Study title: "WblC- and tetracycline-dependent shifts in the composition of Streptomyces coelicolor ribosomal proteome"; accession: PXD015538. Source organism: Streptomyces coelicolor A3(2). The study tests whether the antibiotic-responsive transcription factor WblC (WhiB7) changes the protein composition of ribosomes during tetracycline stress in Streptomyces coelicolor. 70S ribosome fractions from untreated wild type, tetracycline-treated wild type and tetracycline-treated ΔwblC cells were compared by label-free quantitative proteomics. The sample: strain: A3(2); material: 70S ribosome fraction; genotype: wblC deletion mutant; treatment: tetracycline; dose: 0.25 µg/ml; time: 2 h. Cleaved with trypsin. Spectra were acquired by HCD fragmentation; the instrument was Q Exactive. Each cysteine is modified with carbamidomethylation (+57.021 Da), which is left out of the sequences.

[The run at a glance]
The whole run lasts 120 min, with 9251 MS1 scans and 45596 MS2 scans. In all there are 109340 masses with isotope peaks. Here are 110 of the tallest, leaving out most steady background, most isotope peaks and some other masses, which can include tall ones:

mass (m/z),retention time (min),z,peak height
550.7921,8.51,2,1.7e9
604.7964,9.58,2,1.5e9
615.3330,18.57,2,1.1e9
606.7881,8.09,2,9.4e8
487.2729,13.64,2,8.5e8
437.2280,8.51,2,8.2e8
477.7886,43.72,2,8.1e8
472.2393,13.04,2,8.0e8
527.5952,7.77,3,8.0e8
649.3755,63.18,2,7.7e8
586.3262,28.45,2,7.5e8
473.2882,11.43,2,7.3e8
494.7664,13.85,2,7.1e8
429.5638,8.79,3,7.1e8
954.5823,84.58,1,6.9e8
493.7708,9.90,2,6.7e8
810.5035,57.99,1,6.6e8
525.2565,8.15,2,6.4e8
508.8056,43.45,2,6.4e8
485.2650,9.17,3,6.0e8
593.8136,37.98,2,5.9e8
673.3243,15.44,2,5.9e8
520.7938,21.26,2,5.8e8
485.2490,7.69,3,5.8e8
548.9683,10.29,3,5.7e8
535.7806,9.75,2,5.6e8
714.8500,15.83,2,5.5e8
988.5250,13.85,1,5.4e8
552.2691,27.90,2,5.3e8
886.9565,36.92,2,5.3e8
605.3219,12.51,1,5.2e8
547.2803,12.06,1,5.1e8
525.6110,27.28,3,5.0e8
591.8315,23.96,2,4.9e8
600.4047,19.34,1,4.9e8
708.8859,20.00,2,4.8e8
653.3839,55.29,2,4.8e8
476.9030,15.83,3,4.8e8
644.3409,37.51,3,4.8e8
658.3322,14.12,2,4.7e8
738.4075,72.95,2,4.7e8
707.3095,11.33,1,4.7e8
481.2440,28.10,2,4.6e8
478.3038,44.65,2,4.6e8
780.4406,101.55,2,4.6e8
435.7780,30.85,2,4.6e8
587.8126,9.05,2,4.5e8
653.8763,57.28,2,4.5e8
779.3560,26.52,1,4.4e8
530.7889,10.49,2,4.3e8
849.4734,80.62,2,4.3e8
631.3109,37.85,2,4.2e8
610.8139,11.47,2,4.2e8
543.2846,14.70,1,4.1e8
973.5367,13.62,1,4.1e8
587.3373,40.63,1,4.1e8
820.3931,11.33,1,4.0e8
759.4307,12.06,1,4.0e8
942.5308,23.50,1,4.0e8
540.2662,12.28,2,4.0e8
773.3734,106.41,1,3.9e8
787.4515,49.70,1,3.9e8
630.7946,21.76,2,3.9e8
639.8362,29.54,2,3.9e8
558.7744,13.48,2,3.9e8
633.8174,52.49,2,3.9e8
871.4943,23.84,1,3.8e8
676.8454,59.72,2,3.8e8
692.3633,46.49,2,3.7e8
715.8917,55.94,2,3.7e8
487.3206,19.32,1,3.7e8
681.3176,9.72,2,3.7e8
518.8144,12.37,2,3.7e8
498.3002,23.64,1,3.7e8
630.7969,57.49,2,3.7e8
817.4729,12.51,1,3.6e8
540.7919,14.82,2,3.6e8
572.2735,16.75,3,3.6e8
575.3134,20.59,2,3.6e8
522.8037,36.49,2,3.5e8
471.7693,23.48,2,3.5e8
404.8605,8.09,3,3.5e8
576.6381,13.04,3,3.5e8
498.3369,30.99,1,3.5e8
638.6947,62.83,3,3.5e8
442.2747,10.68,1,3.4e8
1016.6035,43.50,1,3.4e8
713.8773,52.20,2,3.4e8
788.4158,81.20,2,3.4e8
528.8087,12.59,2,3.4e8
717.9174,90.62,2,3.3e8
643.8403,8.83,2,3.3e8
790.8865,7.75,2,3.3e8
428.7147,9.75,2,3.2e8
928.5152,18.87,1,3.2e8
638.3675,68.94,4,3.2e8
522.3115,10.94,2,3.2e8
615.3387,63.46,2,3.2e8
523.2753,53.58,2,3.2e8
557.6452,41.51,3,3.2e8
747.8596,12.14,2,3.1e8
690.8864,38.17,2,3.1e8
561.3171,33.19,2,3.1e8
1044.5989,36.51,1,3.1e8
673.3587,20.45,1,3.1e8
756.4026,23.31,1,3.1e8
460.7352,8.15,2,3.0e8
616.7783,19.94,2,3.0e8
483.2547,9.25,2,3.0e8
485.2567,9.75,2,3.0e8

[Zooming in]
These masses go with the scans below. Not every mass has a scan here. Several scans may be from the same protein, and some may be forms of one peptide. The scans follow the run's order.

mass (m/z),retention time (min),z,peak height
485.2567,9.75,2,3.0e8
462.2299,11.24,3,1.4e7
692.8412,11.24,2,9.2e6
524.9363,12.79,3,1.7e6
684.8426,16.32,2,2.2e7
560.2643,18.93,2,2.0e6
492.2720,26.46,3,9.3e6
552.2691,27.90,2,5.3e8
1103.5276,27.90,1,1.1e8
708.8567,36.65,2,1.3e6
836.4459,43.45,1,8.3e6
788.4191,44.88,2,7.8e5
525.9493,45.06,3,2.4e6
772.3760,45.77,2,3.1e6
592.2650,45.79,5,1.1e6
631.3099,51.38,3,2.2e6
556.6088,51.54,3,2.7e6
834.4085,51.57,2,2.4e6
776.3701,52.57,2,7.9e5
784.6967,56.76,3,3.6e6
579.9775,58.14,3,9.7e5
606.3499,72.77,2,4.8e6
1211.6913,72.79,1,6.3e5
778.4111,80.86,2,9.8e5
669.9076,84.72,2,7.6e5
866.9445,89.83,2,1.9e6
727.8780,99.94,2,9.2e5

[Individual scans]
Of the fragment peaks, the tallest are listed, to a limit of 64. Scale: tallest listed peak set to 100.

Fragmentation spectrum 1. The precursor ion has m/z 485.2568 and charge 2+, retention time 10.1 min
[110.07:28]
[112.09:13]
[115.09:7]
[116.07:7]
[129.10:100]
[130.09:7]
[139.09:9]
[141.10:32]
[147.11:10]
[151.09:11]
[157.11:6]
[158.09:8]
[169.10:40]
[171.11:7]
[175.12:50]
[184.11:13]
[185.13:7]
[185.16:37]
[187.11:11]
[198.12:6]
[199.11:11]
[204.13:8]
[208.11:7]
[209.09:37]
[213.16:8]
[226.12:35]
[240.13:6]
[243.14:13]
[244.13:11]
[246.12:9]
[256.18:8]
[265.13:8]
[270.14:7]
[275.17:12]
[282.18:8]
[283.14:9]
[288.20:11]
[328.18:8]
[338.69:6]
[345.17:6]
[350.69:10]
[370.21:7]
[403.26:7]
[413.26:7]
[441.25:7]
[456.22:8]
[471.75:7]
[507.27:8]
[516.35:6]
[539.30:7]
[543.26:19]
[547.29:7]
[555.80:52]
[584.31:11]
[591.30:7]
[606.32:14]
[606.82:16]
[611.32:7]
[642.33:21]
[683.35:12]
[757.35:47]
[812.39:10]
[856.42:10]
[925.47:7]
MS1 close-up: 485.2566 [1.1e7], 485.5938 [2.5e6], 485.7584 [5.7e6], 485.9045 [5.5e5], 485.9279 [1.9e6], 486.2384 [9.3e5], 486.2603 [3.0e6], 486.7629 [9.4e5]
Call: IVDVSGHSR
How sure: 99%
From: Glycosyl transferase (SCO2589, Q9RDJ7)
Fragment assignments: 110.07 [imm. H], 112.09 [imm. R-17], 157.11 [y1-18], 158.09 [y1-17], 175.12 [y1], 185.16 [a2], 213.16 [b2], 226.12 [int VSG-18], 244.13 [int VSG], 328.18 [b3], 456.22 [y4], 543.26 [y5], 642.33 [y6], 757.35 [y7], 856.42 [y8]

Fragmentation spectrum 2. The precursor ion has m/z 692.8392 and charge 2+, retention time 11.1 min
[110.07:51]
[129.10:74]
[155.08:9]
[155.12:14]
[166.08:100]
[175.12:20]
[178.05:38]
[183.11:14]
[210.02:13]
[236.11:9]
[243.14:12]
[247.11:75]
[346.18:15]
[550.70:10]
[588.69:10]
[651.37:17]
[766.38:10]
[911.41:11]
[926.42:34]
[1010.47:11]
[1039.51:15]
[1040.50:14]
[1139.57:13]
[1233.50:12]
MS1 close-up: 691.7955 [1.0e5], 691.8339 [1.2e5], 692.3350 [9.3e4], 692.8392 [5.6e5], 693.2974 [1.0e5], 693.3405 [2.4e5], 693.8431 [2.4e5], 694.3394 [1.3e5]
Call: VM(ox)VICDNPRHK
How sure: 90%
From: Large ribosomal subunit protein bL36A (rpmJ1, P66301)
Fragment assignments: 110.07 [imm. H], 129.10 [y1-18], 183.11 [b2-64], 247.11 [b2], 346.18 [b3], 651.37 [y5], 926.42 [y7], 1039.51 [y8]

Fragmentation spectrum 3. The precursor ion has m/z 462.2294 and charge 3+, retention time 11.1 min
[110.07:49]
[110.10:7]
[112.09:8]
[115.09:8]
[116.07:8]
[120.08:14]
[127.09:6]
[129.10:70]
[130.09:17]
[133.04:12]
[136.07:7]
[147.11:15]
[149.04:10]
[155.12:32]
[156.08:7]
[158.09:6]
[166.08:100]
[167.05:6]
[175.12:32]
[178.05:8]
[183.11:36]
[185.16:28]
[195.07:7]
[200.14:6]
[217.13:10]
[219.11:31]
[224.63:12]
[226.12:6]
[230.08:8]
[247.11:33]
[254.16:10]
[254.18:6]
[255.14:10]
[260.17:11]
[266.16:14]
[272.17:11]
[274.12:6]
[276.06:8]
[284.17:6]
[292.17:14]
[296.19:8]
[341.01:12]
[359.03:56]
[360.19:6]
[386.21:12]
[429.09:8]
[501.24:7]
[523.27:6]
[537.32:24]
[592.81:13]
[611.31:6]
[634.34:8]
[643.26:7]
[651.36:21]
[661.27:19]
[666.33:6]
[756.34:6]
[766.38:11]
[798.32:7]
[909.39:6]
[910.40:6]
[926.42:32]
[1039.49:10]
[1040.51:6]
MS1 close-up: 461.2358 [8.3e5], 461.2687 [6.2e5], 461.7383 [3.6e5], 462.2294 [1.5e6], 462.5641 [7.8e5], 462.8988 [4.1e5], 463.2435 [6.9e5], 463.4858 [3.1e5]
Same neutral mass as scan 2, at another charge and at about the same time. Shared peaks include that scan's b2, y5, y7 and y8.
Call: VM(ox)VICDNPRHK
How sure: 99%
From: Large ribosomal subunit protein bL36A (rpmJ1, P66301)
Fragment assignments: 110.07 [imm. H], 112.09 [imm. R-17], 129.10 [y1-18], 130.09 [y1-17], 133.04 [imm. C(cam)], 147.11 [y1], 183.11 [b2-64], 219.11 [a2], 247.11 [b2], 266.16 [y2-18], 284.17 [y2], 360.19 [int M(ox)VI], 537.32 [y4], 634.34 [y5-17], 651.36 [y5], 766.38 [y6], 909.39 [y7-17], 926.42 [y7], 1039.49 [y8]

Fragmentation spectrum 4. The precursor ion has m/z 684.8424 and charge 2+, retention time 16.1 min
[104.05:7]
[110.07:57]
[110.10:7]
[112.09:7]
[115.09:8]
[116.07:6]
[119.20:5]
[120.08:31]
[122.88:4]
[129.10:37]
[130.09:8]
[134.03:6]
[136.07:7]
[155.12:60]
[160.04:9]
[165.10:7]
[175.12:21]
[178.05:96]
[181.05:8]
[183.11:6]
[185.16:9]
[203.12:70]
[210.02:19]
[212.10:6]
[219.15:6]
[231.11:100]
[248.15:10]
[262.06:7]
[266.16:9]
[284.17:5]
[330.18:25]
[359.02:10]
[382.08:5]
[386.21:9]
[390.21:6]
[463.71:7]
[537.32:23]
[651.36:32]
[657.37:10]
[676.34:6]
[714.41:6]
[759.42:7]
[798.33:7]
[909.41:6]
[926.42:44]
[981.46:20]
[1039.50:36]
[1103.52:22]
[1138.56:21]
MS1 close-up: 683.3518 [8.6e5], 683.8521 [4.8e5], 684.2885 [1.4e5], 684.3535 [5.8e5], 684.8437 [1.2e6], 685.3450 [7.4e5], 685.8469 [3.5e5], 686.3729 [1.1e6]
Relative to scan 2, this peptide measures about 15.99 Da lighter. Shared peaks include that scan's y5, y7 and y8. Moved by the same mass: scan 2's b2 to 231.11, b3 to 330.18.
Call: VMVICDNPRHK
How sure: 99%
From: Large ribosomal subunit protein bL36A (rpmJ1, P66301)
Fragment assignments: 104.05 [imm. M], 110.07 [imm. H], 112.09 [imm. R-17], 129.10 [y1-18], 130.09 [y1-17], 203.12 [a2], 212.10 [int NP], 231.11 [b2], 266.16 [y2-18], 284.17 [y2], 330.18 [b3], 463.71 [y7(2+)], 537.32 [y4], 651.36 [y5], 676.34 [precursor-17(2+)], 926.42 [y7], 1039.50 [y8], 1138.56 [y9]

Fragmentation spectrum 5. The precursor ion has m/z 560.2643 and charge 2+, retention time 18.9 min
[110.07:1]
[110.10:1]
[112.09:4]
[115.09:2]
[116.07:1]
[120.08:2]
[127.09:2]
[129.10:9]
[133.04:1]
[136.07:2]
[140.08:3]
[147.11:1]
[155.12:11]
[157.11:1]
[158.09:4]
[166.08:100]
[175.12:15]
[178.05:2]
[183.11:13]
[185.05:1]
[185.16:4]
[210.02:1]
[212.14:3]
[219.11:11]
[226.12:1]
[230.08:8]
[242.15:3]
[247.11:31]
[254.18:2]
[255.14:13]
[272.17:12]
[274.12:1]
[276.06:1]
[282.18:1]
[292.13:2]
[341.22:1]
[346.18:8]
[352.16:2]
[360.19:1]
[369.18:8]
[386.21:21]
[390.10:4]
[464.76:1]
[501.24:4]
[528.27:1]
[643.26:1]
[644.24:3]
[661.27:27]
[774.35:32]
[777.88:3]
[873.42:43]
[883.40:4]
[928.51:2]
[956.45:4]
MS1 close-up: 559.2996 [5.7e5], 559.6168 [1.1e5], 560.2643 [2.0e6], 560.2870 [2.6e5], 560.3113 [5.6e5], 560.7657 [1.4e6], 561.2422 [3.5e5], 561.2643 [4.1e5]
Against scan 2, the neutral mass is about 265.15 Da lighter. Shared peaks include that scan's b2 and b3. Moved by the same mass: scan 2's y5 to 386.21 (y3 here), y7 to 661.27 (y5 here), y8 to 774.35 (y6 here).
Call: VM(ox)VICDNPR
How sure: 99%
From: Large ribosomal subunit protein bL36A (rpmJ1, P66301)
Fragment assignments: 112.09 [imm. R-17], 133.04 [imm. C(cam)], 157.11 [y1-18], 158.09 [y1-17], 175.12 [y1], 183.11 [b2-64], 219.11 [a2], 247.11 [b2], 255.14 [y2-17], 272.17 [y2], 274.12 [int IC], 276.06 [int CD], 282.18 [b3-64], 346.18 [b3], 360.19 [int M(ox)VI], 369.18 [y3-17], 386.21 [y3], 390.10 [int CDN], 501.24 [y4], 528.27 [precursor-64(2+)], 643.26 [y5-18], 644.24 [y5-17], 661.27 [y5], 774.35 [y6], 873.42 [y7], 956.45 [y8-64]

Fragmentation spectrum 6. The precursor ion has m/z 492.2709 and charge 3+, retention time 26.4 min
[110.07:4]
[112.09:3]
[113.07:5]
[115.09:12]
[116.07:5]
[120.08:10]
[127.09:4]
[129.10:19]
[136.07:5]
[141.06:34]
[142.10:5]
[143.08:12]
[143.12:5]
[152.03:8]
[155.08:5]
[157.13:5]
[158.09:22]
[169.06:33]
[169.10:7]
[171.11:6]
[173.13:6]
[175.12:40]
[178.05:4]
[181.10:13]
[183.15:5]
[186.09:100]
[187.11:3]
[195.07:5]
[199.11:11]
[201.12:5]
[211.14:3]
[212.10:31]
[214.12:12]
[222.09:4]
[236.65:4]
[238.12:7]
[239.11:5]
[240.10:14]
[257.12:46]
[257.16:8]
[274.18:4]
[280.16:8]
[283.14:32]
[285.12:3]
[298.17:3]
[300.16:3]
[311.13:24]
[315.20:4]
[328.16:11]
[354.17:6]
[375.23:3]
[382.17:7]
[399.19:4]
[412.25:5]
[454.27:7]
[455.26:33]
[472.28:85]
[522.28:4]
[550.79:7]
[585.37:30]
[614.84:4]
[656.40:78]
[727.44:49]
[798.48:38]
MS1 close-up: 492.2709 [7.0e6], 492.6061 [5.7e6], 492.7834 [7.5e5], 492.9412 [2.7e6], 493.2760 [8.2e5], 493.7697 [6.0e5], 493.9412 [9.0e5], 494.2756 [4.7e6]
Call: NAYAQTAVALPTVR
How sure: 70%
Fragment assignments: 112.09 [imm. R-17], 136.07 [imm. Y], 143.12 [int AV-28], 158.09 [a2], 169.06 [b2-17], 171.11 [int AV], 173.13 [int TV-28], 175.12 [y1], 181.10 [int PT-18], 183.15 [int LP-28], 186.09 [b2], 199.11 [int PT], 201.12 [int TV], 211.14 [int LP], 236.65 [y4(2+)], 257.16 [y2-17], 274.18 [y2], 280.16 [int PTV-18], 298.17 [int PTV], 375.23 [y3], 454.27 [y4-18], 455.26 [y4-17], 472.28 [y4], 585.37 [y5], 656.40 [y6]

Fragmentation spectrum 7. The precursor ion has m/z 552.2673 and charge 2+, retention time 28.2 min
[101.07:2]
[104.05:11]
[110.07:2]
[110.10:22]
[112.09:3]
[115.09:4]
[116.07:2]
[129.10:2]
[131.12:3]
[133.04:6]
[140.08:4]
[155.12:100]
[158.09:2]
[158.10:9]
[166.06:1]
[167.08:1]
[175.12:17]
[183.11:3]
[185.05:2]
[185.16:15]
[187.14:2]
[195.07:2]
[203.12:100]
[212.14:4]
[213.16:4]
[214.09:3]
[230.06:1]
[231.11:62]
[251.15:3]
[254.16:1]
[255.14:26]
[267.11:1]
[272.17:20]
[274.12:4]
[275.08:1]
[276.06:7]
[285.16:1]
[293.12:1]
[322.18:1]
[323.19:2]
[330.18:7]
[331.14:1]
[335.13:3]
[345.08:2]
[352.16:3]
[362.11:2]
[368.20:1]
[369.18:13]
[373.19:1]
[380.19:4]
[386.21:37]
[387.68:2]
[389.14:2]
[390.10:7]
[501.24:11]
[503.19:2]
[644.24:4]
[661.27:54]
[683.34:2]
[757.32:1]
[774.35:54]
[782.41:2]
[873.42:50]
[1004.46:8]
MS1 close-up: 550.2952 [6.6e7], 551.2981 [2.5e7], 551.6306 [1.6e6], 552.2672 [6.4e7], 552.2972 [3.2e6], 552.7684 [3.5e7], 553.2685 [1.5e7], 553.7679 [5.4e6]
Relative to scan 5, the neutral mass is about 15.99 Da lighter. The peaks in common include scan 5's y1, y2, y3, y4, y5, y6 and y7. Moved by the same mass: scan 5's b2 to 231.11, b3 to 330.18.
Call: VMVICDNPR
How sure: 99%
From: Large ribosomal subunit protein bL36A (rpmJ1, P66301)
Fragment assignments: 104.05 [imm. M], 112.09 [imm. R-17], 133.04 [imm. C(cam)], 158.09 [y1-17], 175.12 [y1], 185.16 [int VI-28], 203.12 [a2], 213.16 [int VI], 231.11 [b2], 254.16 [y2-18], 255.14 [y2-17], 272.17 [y2], 274.12 [int IC], 276.06 [int CD], 330.18 [b3], 368.20 [y3-18], 369.18 [y3-17], 373.19 [int VIC], 386.21 [y3], 387.68 [y6(2+)], 389.14 [int ICD], 390.10 [int CDN], 501.24 [y4], 503.19 [int ICDN], 644.24 [y5-17], 661.27 [y5], 757.32 [y6-17], 774.35 [y6], 873.42 [y7], 1004.46 [y8]

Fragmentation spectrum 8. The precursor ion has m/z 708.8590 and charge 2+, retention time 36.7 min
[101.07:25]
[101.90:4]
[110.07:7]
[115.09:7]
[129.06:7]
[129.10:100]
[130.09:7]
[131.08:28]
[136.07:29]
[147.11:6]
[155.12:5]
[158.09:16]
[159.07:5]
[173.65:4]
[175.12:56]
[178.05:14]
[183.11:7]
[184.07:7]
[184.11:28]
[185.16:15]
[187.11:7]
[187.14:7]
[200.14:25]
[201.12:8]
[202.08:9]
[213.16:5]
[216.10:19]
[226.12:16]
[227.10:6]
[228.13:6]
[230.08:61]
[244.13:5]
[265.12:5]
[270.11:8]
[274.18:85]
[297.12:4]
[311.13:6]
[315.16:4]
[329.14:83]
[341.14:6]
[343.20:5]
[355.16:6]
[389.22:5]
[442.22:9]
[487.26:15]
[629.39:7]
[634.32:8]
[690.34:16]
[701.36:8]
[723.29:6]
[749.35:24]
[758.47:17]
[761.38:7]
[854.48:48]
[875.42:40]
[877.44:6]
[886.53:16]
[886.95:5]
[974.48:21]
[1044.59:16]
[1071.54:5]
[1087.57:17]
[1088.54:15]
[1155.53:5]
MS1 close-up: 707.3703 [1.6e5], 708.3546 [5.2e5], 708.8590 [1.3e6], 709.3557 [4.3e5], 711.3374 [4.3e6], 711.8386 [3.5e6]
Call: NDVLVNATAEDVR at M+1
How sure: 99%
From: Glycosyl transferase (SCO2589, Q9RDJ7)
Fragment assignments: 158.09 [y1-17], 175.12 [y1], 185.16 [int VL-28], 202.08 [a2], 213.16 [int VL], 226.12 [int ATA-18], 230.08 [b2], 244.13 [int ATA], 274.18 [y2], 311.13 [b3-18], 329.14 [b3], 389.22 [y3], 442.22 [b4], 690.34 [y6], 761.38 [y7], 875.42 [y8], 974.48 [y9], 1087.57 [y10]

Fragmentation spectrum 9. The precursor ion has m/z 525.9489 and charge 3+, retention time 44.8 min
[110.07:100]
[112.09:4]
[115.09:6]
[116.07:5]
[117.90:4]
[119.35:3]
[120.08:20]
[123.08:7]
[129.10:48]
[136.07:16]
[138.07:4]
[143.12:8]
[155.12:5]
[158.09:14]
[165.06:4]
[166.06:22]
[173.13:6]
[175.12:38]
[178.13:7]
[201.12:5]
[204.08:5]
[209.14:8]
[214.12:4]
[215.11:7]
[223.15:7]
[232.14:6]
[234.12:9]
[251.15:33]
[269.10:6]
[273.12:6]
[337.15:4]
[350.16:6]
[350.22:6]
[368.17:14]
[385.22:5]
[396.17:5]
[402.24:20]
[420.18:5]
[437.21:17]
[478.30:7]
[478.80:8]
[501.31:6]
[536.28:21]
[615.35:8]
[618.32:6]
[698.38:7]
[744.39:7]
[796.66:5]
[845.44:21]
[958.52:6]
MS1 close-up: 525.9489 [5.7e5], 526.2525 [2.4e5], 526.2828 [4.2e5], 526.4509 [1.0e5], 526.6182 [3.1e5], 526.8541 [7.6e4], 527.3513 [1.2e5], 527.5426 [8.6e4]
Call: IHVMHLTENVGLGR
How sure: 99%
From: Glycosyl transferase (SCO2589, Q9RDJ7)
Fragment assignments: 110.07 [imm. H], 112.09 [imm. R-17], 158.09 [y1-17], 175.12 [y1], 214.12 [int NV], 215.11 [y2-17], 223.15 [a2], 232.14 [y2], 251.15 [b2], 269.10 [int MH], 350.22 [b3], 368.17 [int HVM], 385.22 [y4-17], 402.24 [y4], 501.31 [y5], 615.35 [y6], 618.32 [b5], 744.39 [y7], 845.44 [y8], 958.52 [y9]

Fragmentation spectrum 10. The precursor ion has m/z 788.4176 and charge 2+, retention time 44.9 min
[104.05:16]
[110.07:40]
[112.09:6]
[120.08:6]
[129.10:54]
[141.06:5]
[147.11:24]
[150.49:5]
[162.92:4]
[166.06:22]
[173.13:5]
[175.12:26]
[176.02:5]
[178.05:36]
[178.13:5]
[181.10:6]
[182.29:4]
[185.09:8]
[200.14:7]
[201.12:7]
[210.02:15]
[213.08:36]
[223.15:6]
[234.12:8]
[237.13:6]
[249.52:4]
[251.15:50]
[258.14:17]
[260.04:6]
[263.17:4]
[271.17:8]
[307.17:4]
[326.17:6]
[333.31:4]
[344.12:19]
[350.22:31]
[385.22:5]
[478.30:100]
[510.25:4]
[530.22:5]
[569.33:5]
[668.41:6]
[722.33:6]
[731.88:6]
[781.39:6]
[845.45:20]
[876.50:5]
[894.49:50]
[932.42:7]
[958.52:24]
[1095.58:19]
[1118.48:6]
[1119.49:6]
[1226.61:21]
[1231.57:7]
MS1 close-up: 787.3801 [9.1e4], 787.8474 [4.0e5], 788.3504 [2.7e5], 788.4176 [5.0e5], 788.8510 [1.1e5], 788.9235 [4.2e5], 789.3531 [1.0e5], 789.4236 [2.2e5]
Same neutral mass as scan 9, at another charge and at about the same time. Recurring here: that scan's b2, b3, y1, y8 and y9.
Call: IHVMHLTENVGLGR
How sure: 99%
From: Glycosyl transferase (SCO2589, Q9RDJ7)
Fragment assignments: 104.05 [imm. M], 110.07 [imm. H], 112.09 [imm. R-17], 175.12 [y1], 223.15 [a2], 251.15 [b2], 350.22 [b3], 385.22 [y4-17], 731.88 [y13(2+)], 845.45 [y8], 958.52 [y9], 1095.58 [y10], 1226.61 [y11]

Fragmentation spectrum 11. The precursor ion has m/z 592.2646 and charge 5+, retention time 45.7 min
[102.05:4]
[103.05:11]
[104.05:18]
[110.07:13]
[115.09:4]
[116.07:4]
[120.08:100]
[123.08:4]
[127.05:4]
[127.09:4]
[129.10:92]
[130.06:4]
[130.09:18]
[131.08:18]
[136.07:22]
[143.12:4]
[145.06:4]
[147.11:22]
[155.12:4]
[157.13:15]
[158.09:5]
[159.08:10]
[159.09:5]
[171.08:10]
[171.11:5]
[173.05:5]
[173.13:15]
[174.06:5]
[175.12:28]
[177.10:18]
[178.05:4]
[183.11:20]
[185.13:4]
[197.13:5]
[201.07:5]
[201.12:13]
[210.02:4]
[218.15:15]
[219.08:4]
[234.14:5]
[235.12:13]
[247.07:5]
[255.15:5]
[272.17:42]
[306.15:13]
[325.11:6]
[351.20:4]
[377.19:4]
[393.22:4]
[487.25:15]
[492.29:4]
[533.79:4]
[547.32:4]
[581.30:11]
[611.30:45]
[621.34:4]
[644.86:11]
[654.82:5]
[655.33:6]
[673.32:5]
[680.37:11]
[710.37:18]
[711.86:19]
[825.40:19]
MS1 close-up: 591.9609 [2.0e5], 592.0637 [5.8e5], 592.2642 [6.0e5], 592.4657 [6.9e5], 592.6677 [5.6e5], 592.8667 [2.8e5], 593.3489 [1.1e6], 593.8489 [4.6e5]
Call: MDGSTVGFTDDDGKGEYDIKDVPHAMR at M+1
How sure: 90%
From: Lipoprotein (SCO4934, Q9EWW2)
Fragment assignments: 102.05 [imm. E], 104.05 [imm. M], 110.07 [imm. H], 120.08 [imm. F], 136.07 [imm. Y], 158.09 [y1-17], 175.12 [y1], 219.08 [a2], 247.07 [b2], 306.15 [y2], 377.19 [y3], 533.79 [y9(2+)], 611.30 [y5], 710.37 [y6], 825.40 [y7]

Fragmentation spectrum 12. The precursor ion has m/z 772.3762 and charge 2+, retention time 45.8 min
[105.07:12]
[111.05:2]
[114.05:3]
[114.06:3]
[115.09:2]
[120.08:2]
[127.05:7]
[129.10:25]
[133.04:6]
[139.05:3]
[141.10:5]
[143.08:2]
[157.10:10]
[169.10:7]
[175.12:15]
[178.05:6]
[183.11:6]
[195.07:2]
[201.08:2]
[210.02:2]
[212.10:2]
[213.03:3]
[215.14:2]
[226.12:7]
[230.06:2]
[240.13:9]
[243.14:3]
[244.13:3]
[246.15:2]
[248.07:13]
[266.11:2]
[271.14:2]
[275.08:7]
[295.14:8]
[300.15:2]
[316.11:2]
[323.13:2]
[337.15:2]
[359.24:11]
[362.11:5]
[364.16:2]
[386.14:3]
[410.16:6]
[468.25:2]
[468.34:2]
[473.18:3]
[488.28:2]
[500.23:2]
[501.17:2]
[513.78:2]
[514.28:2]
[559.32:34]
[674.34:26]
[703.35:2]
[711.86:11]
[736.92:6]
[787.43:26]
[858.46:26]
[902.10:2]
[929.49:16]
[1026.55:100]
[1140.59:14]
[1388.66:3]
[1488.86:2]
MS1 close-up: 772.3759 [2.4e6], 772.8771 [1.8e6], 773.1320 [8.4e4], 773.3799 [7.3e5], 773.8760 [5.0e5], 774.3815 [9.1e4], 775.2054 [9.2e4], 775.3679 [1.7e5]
Call: GVSCNPAAIDAELAR
How sure: 99%
From: Glycosyl transferase (SCO2589, Q9RDJ7)
Fragment assignments: 115.09 [int AA-28], 129.10 [a2], 133.04 [imm. C(cam)], 141.10 [int PA-28], 143.08 [int AA], 157.10 [b2], 169.10 [int PA], 175.12 [y1], 201.08 [int AE], 212.10 [int NP], 226.12 [b3-18], 230.06 [int SC-18], 240.13 [int PAA], 244.13 [b3], 246.15 [y2], 248.07 [int SC], 275.08 [int CN], 300.15 [int AID], 316.11 [int DAE], 359.24 [y3], 362.11 [int SCN], 386.14 [b4-18], 488.28 [y4], 501.17 [b5-17], 513.78 [y10(2+)], 559.32 [y5], 674.34 [y6], 787.43 [y7], 858.46 [y8], 929.49 [y9], 1026.55 [y10], 1140.59 [y11]

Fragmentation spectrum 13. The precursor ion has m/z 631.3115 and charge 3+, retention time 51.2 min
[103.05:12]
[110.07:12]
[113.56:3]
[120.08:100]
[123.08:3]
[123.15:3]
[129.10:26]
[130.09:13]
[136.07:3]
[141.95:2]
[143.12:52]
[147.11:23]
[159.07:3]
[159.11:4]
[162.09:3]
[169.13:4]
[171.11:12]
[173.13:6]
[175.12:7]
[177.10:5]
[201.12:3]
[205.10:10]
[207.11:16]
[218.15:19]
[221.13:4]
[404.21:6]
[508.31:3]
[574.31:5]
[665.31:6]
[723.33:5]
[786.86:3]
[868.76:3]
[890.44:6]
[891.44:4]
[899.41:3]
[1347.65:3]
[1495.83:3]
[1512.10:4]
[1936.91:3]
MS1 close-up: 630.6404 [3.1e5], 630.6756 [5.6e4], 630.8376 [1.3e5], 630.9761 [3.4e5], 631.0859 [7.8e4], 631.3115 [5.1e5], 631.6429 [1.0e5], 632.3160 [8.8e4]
Call: GIFGSVNTSHGCVGLADAK at M+2
How sure: 90%
From: Lipoprotein (SCO4934, Q9EWW2)
Fragment assignments: 110.07 [imm. H], 120.08 [imm. F], 129.10 [y1-18], 130.09 [y1-17], 143.12 [a2], 147.11 [y1], 171.11 [b2], 177.10 [int FG-28], 201.12 [y2-17], 205.10 [int FG], 218.15 [y2], 404.21 [y4], 574.31 [y6], 665.31 [y13(2+)]

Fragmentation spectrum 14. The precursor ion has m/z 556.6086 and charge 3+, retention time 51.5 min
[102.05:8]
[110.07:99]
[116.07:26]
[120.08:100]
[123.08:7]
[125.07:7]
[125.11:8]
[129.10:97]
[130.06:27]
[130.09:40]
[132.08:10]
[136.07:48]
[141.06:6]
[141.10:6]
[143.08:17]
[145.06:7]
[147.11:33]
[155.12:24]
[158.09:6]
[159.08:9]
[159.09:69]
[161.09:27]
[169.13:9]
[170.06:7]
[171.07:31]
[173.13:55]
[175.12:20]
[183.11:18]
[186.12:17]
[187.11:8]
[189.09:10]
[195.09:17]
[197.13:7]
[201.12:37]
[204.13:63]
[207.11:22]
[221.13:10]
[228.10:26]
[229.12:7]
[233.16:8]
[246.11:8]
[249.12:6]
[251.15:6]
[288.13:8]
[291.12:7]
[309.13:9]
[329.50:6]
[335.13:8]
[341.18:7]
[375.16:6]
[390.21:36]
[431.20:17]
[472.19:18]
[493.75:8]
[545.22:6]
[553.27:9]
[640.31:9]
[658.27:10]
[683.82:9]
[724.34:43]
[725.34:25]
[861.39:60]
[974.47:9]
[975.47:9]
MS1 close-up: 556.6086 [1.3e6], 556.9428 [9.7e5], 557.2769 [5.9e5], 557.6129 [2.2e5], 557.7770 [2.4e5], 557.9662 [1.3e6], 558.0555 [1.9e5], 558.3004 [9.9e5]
Call: LSTSGTFIHGNYWGK
How sure: 99%
From: Lipoprotein (SCO4934, Q9EWW2)
Fragment assignments: 110.07 [imm. H], 120.08 [imm. F], 129.10 [y1-18], 130.09 [y1-17], 136.07 [imm. Y], 141.06 [int GT-18], 145.06 [int SG], 147.11 [y1], 159.08 [int GT], 159.09 [imm. W], 161.09 [int ST-28], 171.07 [int ST-18], 173.13 [a2], 183.11 [b2-18], 186.12 [y2-18], 187.11 [y2-17], 189.09 [int ST], 195.09 [int HG], 201.12 [b2], 204.13 [y2], 221.13 [int TF-28], 228.10 [int TSG-18], 246.11 [int TSG], 249.12 [int TF], 251.15 [int IH], 309.13 [int HGN], 335.13 [int GNY], 390.21 [y3], 431.20 [y7(2+)], 472.19 [int HGNY], 553.27 [y4], 640.31 [y11(2+)], 683.82 [y12(2+)], 724.34 [y6], 861.39 [y7], 974.47 [y8], 975.47 [y8+i]

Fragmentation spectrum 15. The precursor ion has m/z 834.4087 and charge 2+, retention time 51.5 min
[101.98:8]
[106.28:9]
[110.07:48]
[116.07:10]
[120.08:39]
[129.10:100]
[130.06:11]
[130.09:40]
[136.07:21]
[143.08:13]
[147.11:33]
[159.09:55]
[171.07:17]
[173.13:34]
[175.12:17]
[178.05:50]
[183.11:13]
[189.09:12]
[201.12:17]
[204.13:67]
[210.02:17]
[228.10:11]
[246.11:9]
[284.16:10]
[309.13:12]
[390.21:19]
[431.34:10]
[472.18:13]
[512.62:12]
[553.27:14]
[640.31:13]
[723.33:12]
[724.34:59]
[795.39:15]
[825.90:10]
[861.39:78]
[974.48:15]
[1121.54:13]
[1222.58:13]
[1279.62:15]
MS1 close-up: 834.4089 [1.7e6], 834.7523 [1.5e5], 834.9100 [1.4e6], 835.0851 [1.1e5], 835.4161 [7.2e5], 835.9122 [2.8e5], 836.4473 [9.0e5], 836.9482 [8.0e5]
The same neutral mass as scan 14, in a different charge state and at about the same time. Shared peaks include that scan's y1, y2, y3, y4, y6, y7, y8 and y11(2+).
Call: LSTSGTFIHGNYWGK
How sure: 99%
From: Lipoprotein (SCO4934, Q9EWW2)
Fragment assignments: 110.07 [imm. H], 120.08 [imm. F], 129.10 [y1-18], 130.09 [y1-17], 136.07 [imm. Y], 147.11 [y1], 159.09 [imm. W], 171.07 [int ST-18], 173.13 [a2], 183.11 [b2-18], 189.09 [int ST], 201.12 [b2], 204.13 [y2], 228.10 [int TSG-18], 246.11 [int TSG], 284.16 [b3-18], 309.13 [int HGN], 390.21 [y3], 553.27 [y4], 640.31 [y11(2+)], 724.34 [y6], 825.90 [precursor-17(2+)], 861.39 [y7], 974.48 [y8], 1121.54 [y9], 1222.58 [y10], 1279.62 [y11]

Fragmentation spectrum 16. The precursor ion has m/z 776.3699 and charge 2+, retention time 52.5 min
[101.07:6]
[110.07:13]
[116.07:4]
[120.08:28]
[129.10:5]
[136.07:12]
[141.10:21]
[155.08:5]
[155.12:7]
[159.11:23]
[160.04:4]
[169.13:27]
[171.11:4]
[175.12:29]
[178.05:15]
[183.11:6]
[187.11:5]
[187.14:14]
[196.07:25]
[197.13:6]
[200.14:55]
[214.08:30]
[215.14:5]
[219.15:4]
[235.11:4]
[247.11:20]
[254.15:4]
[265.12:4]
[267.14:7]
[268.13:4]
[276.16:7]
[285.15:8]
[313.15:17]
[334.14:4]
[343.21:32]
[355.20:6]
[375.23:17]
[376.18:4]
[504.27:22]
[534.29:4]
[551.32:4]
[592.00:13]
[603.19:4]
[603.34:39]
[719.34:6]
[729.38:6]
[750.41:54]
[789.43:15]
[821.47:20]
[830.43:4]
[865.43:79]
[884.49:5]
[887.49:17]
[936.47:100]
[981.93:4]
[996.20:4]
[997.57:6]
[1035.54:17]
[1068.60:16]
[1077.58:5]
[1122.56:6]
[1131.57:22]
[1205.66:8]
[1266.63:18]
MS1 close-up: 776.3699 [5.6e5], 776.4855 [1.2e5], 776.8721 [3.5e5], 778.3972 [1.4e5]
Call: EYQPGFTSALDPAR
How sure: 90%
From: Glycosyl transferase (SCO2589, Q9RDJ7)
Fragment assignments: 101.07 [imm. Q], 120.08 [imm. F], 136.07 [imm. Y], 175.12 [y1], 265.12 [a2], 343.21 [y3], 729.38 [y7], 830.43 [y8], 1131.57 [y11]

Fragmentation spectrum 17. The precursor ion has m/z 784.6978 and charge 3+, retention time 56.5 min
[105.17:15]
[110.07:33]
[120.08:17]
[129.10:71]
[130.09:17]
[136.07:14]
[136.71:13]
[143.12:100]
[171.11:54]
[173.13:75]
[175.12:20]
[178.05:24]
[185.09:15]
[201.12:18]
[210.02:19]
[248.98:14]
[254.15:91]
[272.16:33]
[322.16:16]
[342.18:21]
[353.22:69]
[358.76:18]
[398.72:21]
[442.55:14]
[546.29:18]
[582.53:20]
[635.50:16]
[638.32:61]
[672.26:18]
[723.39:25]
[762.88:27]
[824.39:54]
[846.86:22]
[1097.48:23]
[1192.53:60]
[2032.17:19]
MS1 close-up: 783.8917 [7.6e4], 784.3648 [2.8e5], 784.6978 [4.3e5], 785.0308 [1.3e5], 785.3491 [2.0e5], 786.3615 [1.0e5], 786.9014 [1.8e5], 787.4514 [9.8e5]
Call: GITVNSSSGQEVACHWFSTQR at M+1
How sure: 90%
From: Lipoprotein (SCO4934, Q9EWW2)
Fragment assignments: 110.07 [imm. H], 120.08 [imm. F], 143.12 [a2], 171.11 [b2], 173.13 [int TV-28], 175.12 [y1], 201.12 [int TV], 254.15 [b3-18], 272.16 [b3], 353.22 [b4-18], 638.32 [y5], 824.39 [y6], 846.86 [y14(2+)], 1192.53 [y9]

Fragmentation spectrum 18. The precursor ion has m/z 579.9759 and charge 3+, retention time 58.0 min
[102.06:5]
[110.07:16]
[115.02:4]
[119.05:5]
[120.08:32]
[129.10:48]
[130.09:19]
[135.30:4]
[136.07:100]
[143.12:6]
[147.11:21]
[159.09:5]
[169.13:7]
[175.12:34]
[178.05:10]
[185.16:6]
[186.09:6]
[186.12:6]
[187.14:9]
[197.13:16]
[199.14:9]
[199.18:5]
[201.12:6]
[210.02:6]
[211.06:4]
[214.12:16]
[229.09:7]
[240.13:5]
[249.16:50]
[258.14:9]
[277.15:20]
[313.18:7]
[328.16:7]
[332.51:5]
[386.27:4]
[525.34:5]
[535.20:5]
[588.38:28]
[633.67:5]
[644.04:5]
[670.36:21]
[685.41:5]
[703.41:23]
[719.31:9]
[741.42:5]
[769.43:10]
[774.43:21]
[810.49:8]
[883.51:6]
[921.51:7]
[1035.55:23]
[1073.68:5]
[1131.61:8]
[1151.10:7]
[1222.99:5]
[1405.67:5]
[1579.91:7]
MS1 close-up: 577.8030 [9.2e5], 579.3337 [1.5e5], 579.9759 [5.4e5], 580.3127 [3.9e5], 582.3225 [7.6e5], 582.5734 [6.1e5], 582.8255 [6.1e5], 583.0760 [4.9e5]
Call: YLVNNVNFADSVVKR
How sure: 99%
From: Glycosyl transferase (SCO2589, Q9RDJ7)
Fragment assignments: 120.08 [imm. F], 136.07 [imm. Y], 175.12 [y1], 186.12 [int VN-28], 199.14 [int VV], 214.12 [int VN], 229.09 [int NN], 249.16 [a2], 277.15 [b2], 328.16 [int VNN], 588.38 [y5], 703.41 [y6], 774.43 [y7], 921.51 [y8], 1035.55 [y9]

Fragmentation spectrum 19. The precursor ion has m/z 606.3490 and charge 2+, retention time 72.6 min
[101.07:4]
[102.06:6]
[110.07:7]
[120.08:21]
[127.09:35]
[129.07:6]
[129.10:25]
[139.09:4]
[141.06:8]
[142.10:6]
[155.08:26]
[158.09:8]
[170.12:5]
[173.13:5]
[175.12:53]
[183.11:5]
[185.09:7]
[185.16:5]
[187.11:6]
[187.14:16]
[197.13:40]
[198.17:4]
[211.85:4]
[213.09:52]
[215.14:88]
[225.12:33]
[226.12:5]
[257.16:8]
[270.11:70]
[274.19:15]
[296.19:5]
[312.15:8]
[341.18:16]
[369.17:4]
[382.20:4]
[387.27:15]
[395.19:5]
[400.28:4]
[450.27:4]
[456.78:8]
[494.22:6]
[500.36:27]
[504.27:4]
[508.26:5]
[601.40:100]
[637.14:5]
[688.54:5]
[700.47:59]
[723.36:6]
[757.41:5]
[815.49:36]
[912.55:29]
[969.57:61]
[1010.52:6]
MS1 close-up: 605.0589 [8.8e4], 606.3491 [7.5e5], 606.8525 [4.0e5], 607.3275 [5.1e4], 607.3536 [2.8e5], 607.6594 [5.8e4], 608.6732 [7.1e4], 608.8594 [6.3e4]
Call: ELGPDVTLLVR
How sure: 99%
From: Glycosyl transferase (SCO2589, Q9RDJ7)
Fragment assignments: 102.06 [a1], 127.09 [int GP-28], 155.08 [int GP], 158.09 [y1-17], 175.12 [y1], 185.09 [int PD-28], 213.09 [int PD], 215.14 [a2], 225.12 [b2-18], 257.16 [y2-17], 270.11 [int GPD], 274.19 [y2], 312.15 [int PDV], 369.17 [int GPDV], 387.27 [y3], 456.78 [y8(2+)], 494.22 [b5-18], 500.36 [y4], 601.40 [y5], 700.47 [y6], 815.49 [y7], 912.55 [y8], 969.57 [y9]

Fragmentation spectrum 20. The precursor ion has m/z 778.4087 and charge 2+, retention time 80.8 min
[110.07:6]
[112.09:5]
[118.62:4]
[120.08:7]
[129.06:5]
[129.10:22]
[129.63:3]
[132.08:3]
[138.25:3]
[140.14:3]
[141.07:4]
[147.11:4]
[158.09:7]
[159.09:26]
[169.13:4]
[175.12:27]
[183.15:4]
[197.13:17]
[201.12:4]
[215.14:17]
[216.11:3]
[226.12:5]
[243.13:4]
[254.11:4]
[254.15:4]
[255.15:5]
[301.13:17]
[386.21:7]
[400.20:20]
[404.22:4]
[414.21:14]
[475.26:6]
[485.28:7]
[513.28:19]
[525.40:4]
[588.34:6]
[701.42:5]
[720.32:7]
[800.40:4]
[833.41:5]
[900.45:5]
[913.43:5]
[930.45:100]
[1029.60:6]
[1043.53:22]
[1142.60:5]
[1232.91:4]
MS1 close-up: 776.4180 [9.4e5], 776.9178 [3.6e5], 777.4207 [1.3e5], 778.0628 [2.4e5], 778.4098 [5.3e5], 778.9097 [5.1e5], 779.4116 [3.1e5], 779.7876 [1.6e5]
Call: LGGWVIPLGGASTGDR
How sure: 90%
From: Uncharacterized protein (SCO6019, O69849)
Fragment assignments: 112.09 [imm. R-17], 129.06 [int GA], 158.09 [y1-17], 159.09 [imm. W], 175.12 [y1], 301.13 [int GGW], 386.21 [a4], 400.20 [int GGWV], 414.21 [b4], 485.28 [a5], 513.28 [b5], 720.32 [y8], 833.41 [y9], 913.43 [y10-17], 930.45 [y10], 1043.53 [y11], 1142.60 [y12]

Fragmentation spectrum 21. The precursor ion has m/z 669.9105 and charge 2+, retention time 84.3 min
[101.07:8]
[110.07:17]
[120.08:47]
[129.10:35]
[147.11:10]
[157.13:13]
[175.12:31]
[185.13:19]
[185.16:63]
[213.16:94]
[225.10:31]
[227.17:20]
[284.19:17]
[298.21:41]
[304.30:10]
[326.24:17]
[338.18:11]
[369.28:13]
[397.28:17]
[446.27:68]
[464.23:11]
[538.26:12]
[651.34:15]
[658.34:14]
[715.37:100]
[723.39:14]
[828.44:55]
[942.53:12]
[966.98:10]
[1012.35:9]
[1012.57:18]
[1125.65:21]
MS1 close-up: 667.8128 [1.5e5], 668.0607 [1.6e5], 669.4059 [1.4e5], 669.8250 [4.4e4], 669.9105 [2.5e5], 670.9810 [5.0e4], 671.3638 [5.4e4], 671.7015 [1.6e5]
Call: IVLALIGPDGTLR at M+1
How sure: 99%
From: Uncharacterized protein (SCO6019, O69849)
Fragment assignments: 157.13 [int LA-28], 175.12 [y1], 185.13 [int LA], 185.16 [a2], 213.16 [b2], 227.17 [int LI], 284.19 [int VLA], 298.21 [int LAL], 326.24 [b3], 369.28 [a4], 397.28 [b4], 446.27 [y4], 658.34 [y6], 715.37 [y7], 828.44 [y8], 1012.57 [y10], 1125.65 [y11]

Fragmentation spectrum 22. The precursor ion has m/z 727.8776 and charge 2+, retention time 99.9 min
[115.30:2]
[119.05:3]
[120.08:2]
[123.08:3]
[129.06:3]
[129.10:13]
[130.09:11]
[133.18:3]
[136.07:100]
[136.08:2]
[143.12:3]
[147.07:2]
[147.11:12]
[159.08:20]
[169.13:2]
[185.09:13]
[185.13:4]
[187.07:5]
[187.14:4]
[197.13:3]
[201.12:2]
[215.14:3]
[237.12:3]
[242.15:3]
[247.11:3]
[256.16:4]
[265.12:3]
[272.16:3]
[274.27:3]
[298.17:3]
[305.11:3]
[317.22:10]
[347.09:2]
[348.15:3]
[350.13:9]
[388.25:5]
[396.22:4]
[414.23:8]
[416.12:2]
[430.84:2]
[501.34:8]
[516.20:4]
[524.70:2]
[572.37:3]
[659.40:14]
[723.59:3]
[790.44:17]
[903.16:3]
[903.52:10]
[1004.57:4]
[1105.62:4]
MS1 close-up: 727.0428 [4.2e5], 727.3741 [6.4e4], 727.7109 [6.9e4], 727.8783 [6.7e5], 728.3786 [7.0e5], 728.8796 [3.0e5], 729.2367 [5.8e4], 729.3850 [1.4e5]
Call: DAYTTLMSALAAVK
How sure: 99%
From: Glycosyl transferase (SCO2589, Q9RDJ7)
Fragment assignments: 129.10 [y1-18], 130.09 [y1-17], 136.07 [imm. Y], 147.11 [y1], 159.08 [a2], 185.13 [int AL], 187.07 [b2], 187.14 [int TL-28], 197.13 [int TL-18], 215.14 [int TL], 237.12 [int YT-28], 242.15 [int AAV], 247.11 [int YT-18], 256.16 [int ALA], 265.12 [int YT], 272.16 [int SAL], 317.22 [y3], 350.13 [b3], 388.25 [y4], 501.34 [y5], 572.37 [y6], 659.40 [y7], 790.44 [y8], 903.52 [y9], 1004.57 [y10], 1105.62 [y11]

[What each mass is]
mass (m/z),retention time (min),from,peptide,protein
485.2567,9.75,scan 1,IVDVSGHSR,Glycosyl transferase (Q9RDJ7)
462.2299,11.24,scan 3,VM(ox)VICDNPRHK,rpmJ1
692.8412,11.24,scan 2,VM(ox)VICDNPRHK,rpmJ1
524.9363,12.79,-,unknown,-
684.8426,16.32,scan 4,VMVICDNPRHK,rpmJ1
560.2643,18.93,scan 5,VM(ox)VICDNPR,rpmJ1
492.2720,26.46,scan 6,NAYAQTAVALPTVR (uncertain),-
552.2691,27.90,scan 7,VMVICDNPR,rpmJ1
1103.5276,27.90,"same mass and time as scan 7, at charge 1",VMVICDNPR,rpmJ1
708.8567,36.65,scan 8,NDVLVNATAEDVR at M+1,Glycosyl transferase (Q9RDJ7)
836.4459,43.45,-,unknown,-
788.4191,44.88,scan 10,IHVMHLTENVGLGR,Glycosyl transferase (Q9RDJ7)
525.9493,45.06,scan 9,IHVMHLTENVGLGR,Glycosyl transferase (Q9RDJ7)
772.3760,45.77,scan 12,GVSCNPAAIDAELAR,Glycosyl transferase (Q9RDJ7)
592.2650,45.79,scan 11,MDGSTVGFTDDDGKGEYDIKDVPHAMR at M+1,Lipoprotein (Q9EWW2)
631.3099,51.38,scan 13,GIFGSVNTSHGCVGLADAK at M+2,Lipoprotein (Q9EWW2)
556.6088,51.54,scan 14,LSTSGTFIHGNYWGK,Lipoprotein (Q9EWW2)
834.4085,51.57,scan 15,LSTSGTFIHGNYWGK,Lipoprotein (Q9EWW2)
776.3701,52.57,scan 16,EYQPGFTSALDPAR,Glycosyl transferase (Q9RDJ7)
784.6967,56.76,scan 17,GITVNSSSGQEVACHWFSTQR at M+1,Lipoprotein (Q9EWW2)
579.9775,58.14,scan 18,YLVNNVNFADSVVKR,Glycosyl transferase (Q9RDJ7)
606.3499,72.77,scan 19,ELGPDVTLLVR,Glycosyl transferase (Q9RDJ7)
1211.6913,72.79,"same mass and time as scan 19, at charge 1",ELGPDVTLLVR,Glycosyl transferase (Q9RDJ7)
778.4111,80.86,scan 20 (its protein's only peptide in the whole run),LGGWVIPLGGASTGDR,Uncharacterized protein (O69849) (rests on one peptide)
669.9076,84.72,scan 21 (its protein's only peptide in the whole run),IVLALIGPDGTLR at M+1,Uncharacterized protein (O69849) (rests on one peptide)
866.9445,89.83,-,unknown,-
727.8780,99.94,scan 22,DAYTTLMSALAAVK,Glycosyl transferase (Q9RDJ7)

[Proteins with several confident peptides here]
- Scans 1, 8, 9, 10, 12, 16, 18, 19 and 22: 8 peptides of Glycosyl transferase (SCO2589, Q9RDJ7). These scans cover residues 59-72, 312-325, 372-386, 428-442, 516-528, 551-564, 568-578 and 598-606 of its 743 residues.
- Scans 2, 3, 4, 5 and 7: 2 peptides of Large ribosomal subunit protein bL36A (rpmJ1, P66301). These scans cover residues 23-33 of its 37 residues.
- Scans 11, 13, 14, 15 and 17: 4 peptides of Lipoprotein (SCO4934, Q9EWW2). These scans cover residues 184-204 and 300-360 of its 414 residues.
- Scans 20 and 21: 2 peptides of Uncharacterized protein (SCO6019, O69849). These scans cover residues 266-281 and 343-355 of its 373 residues.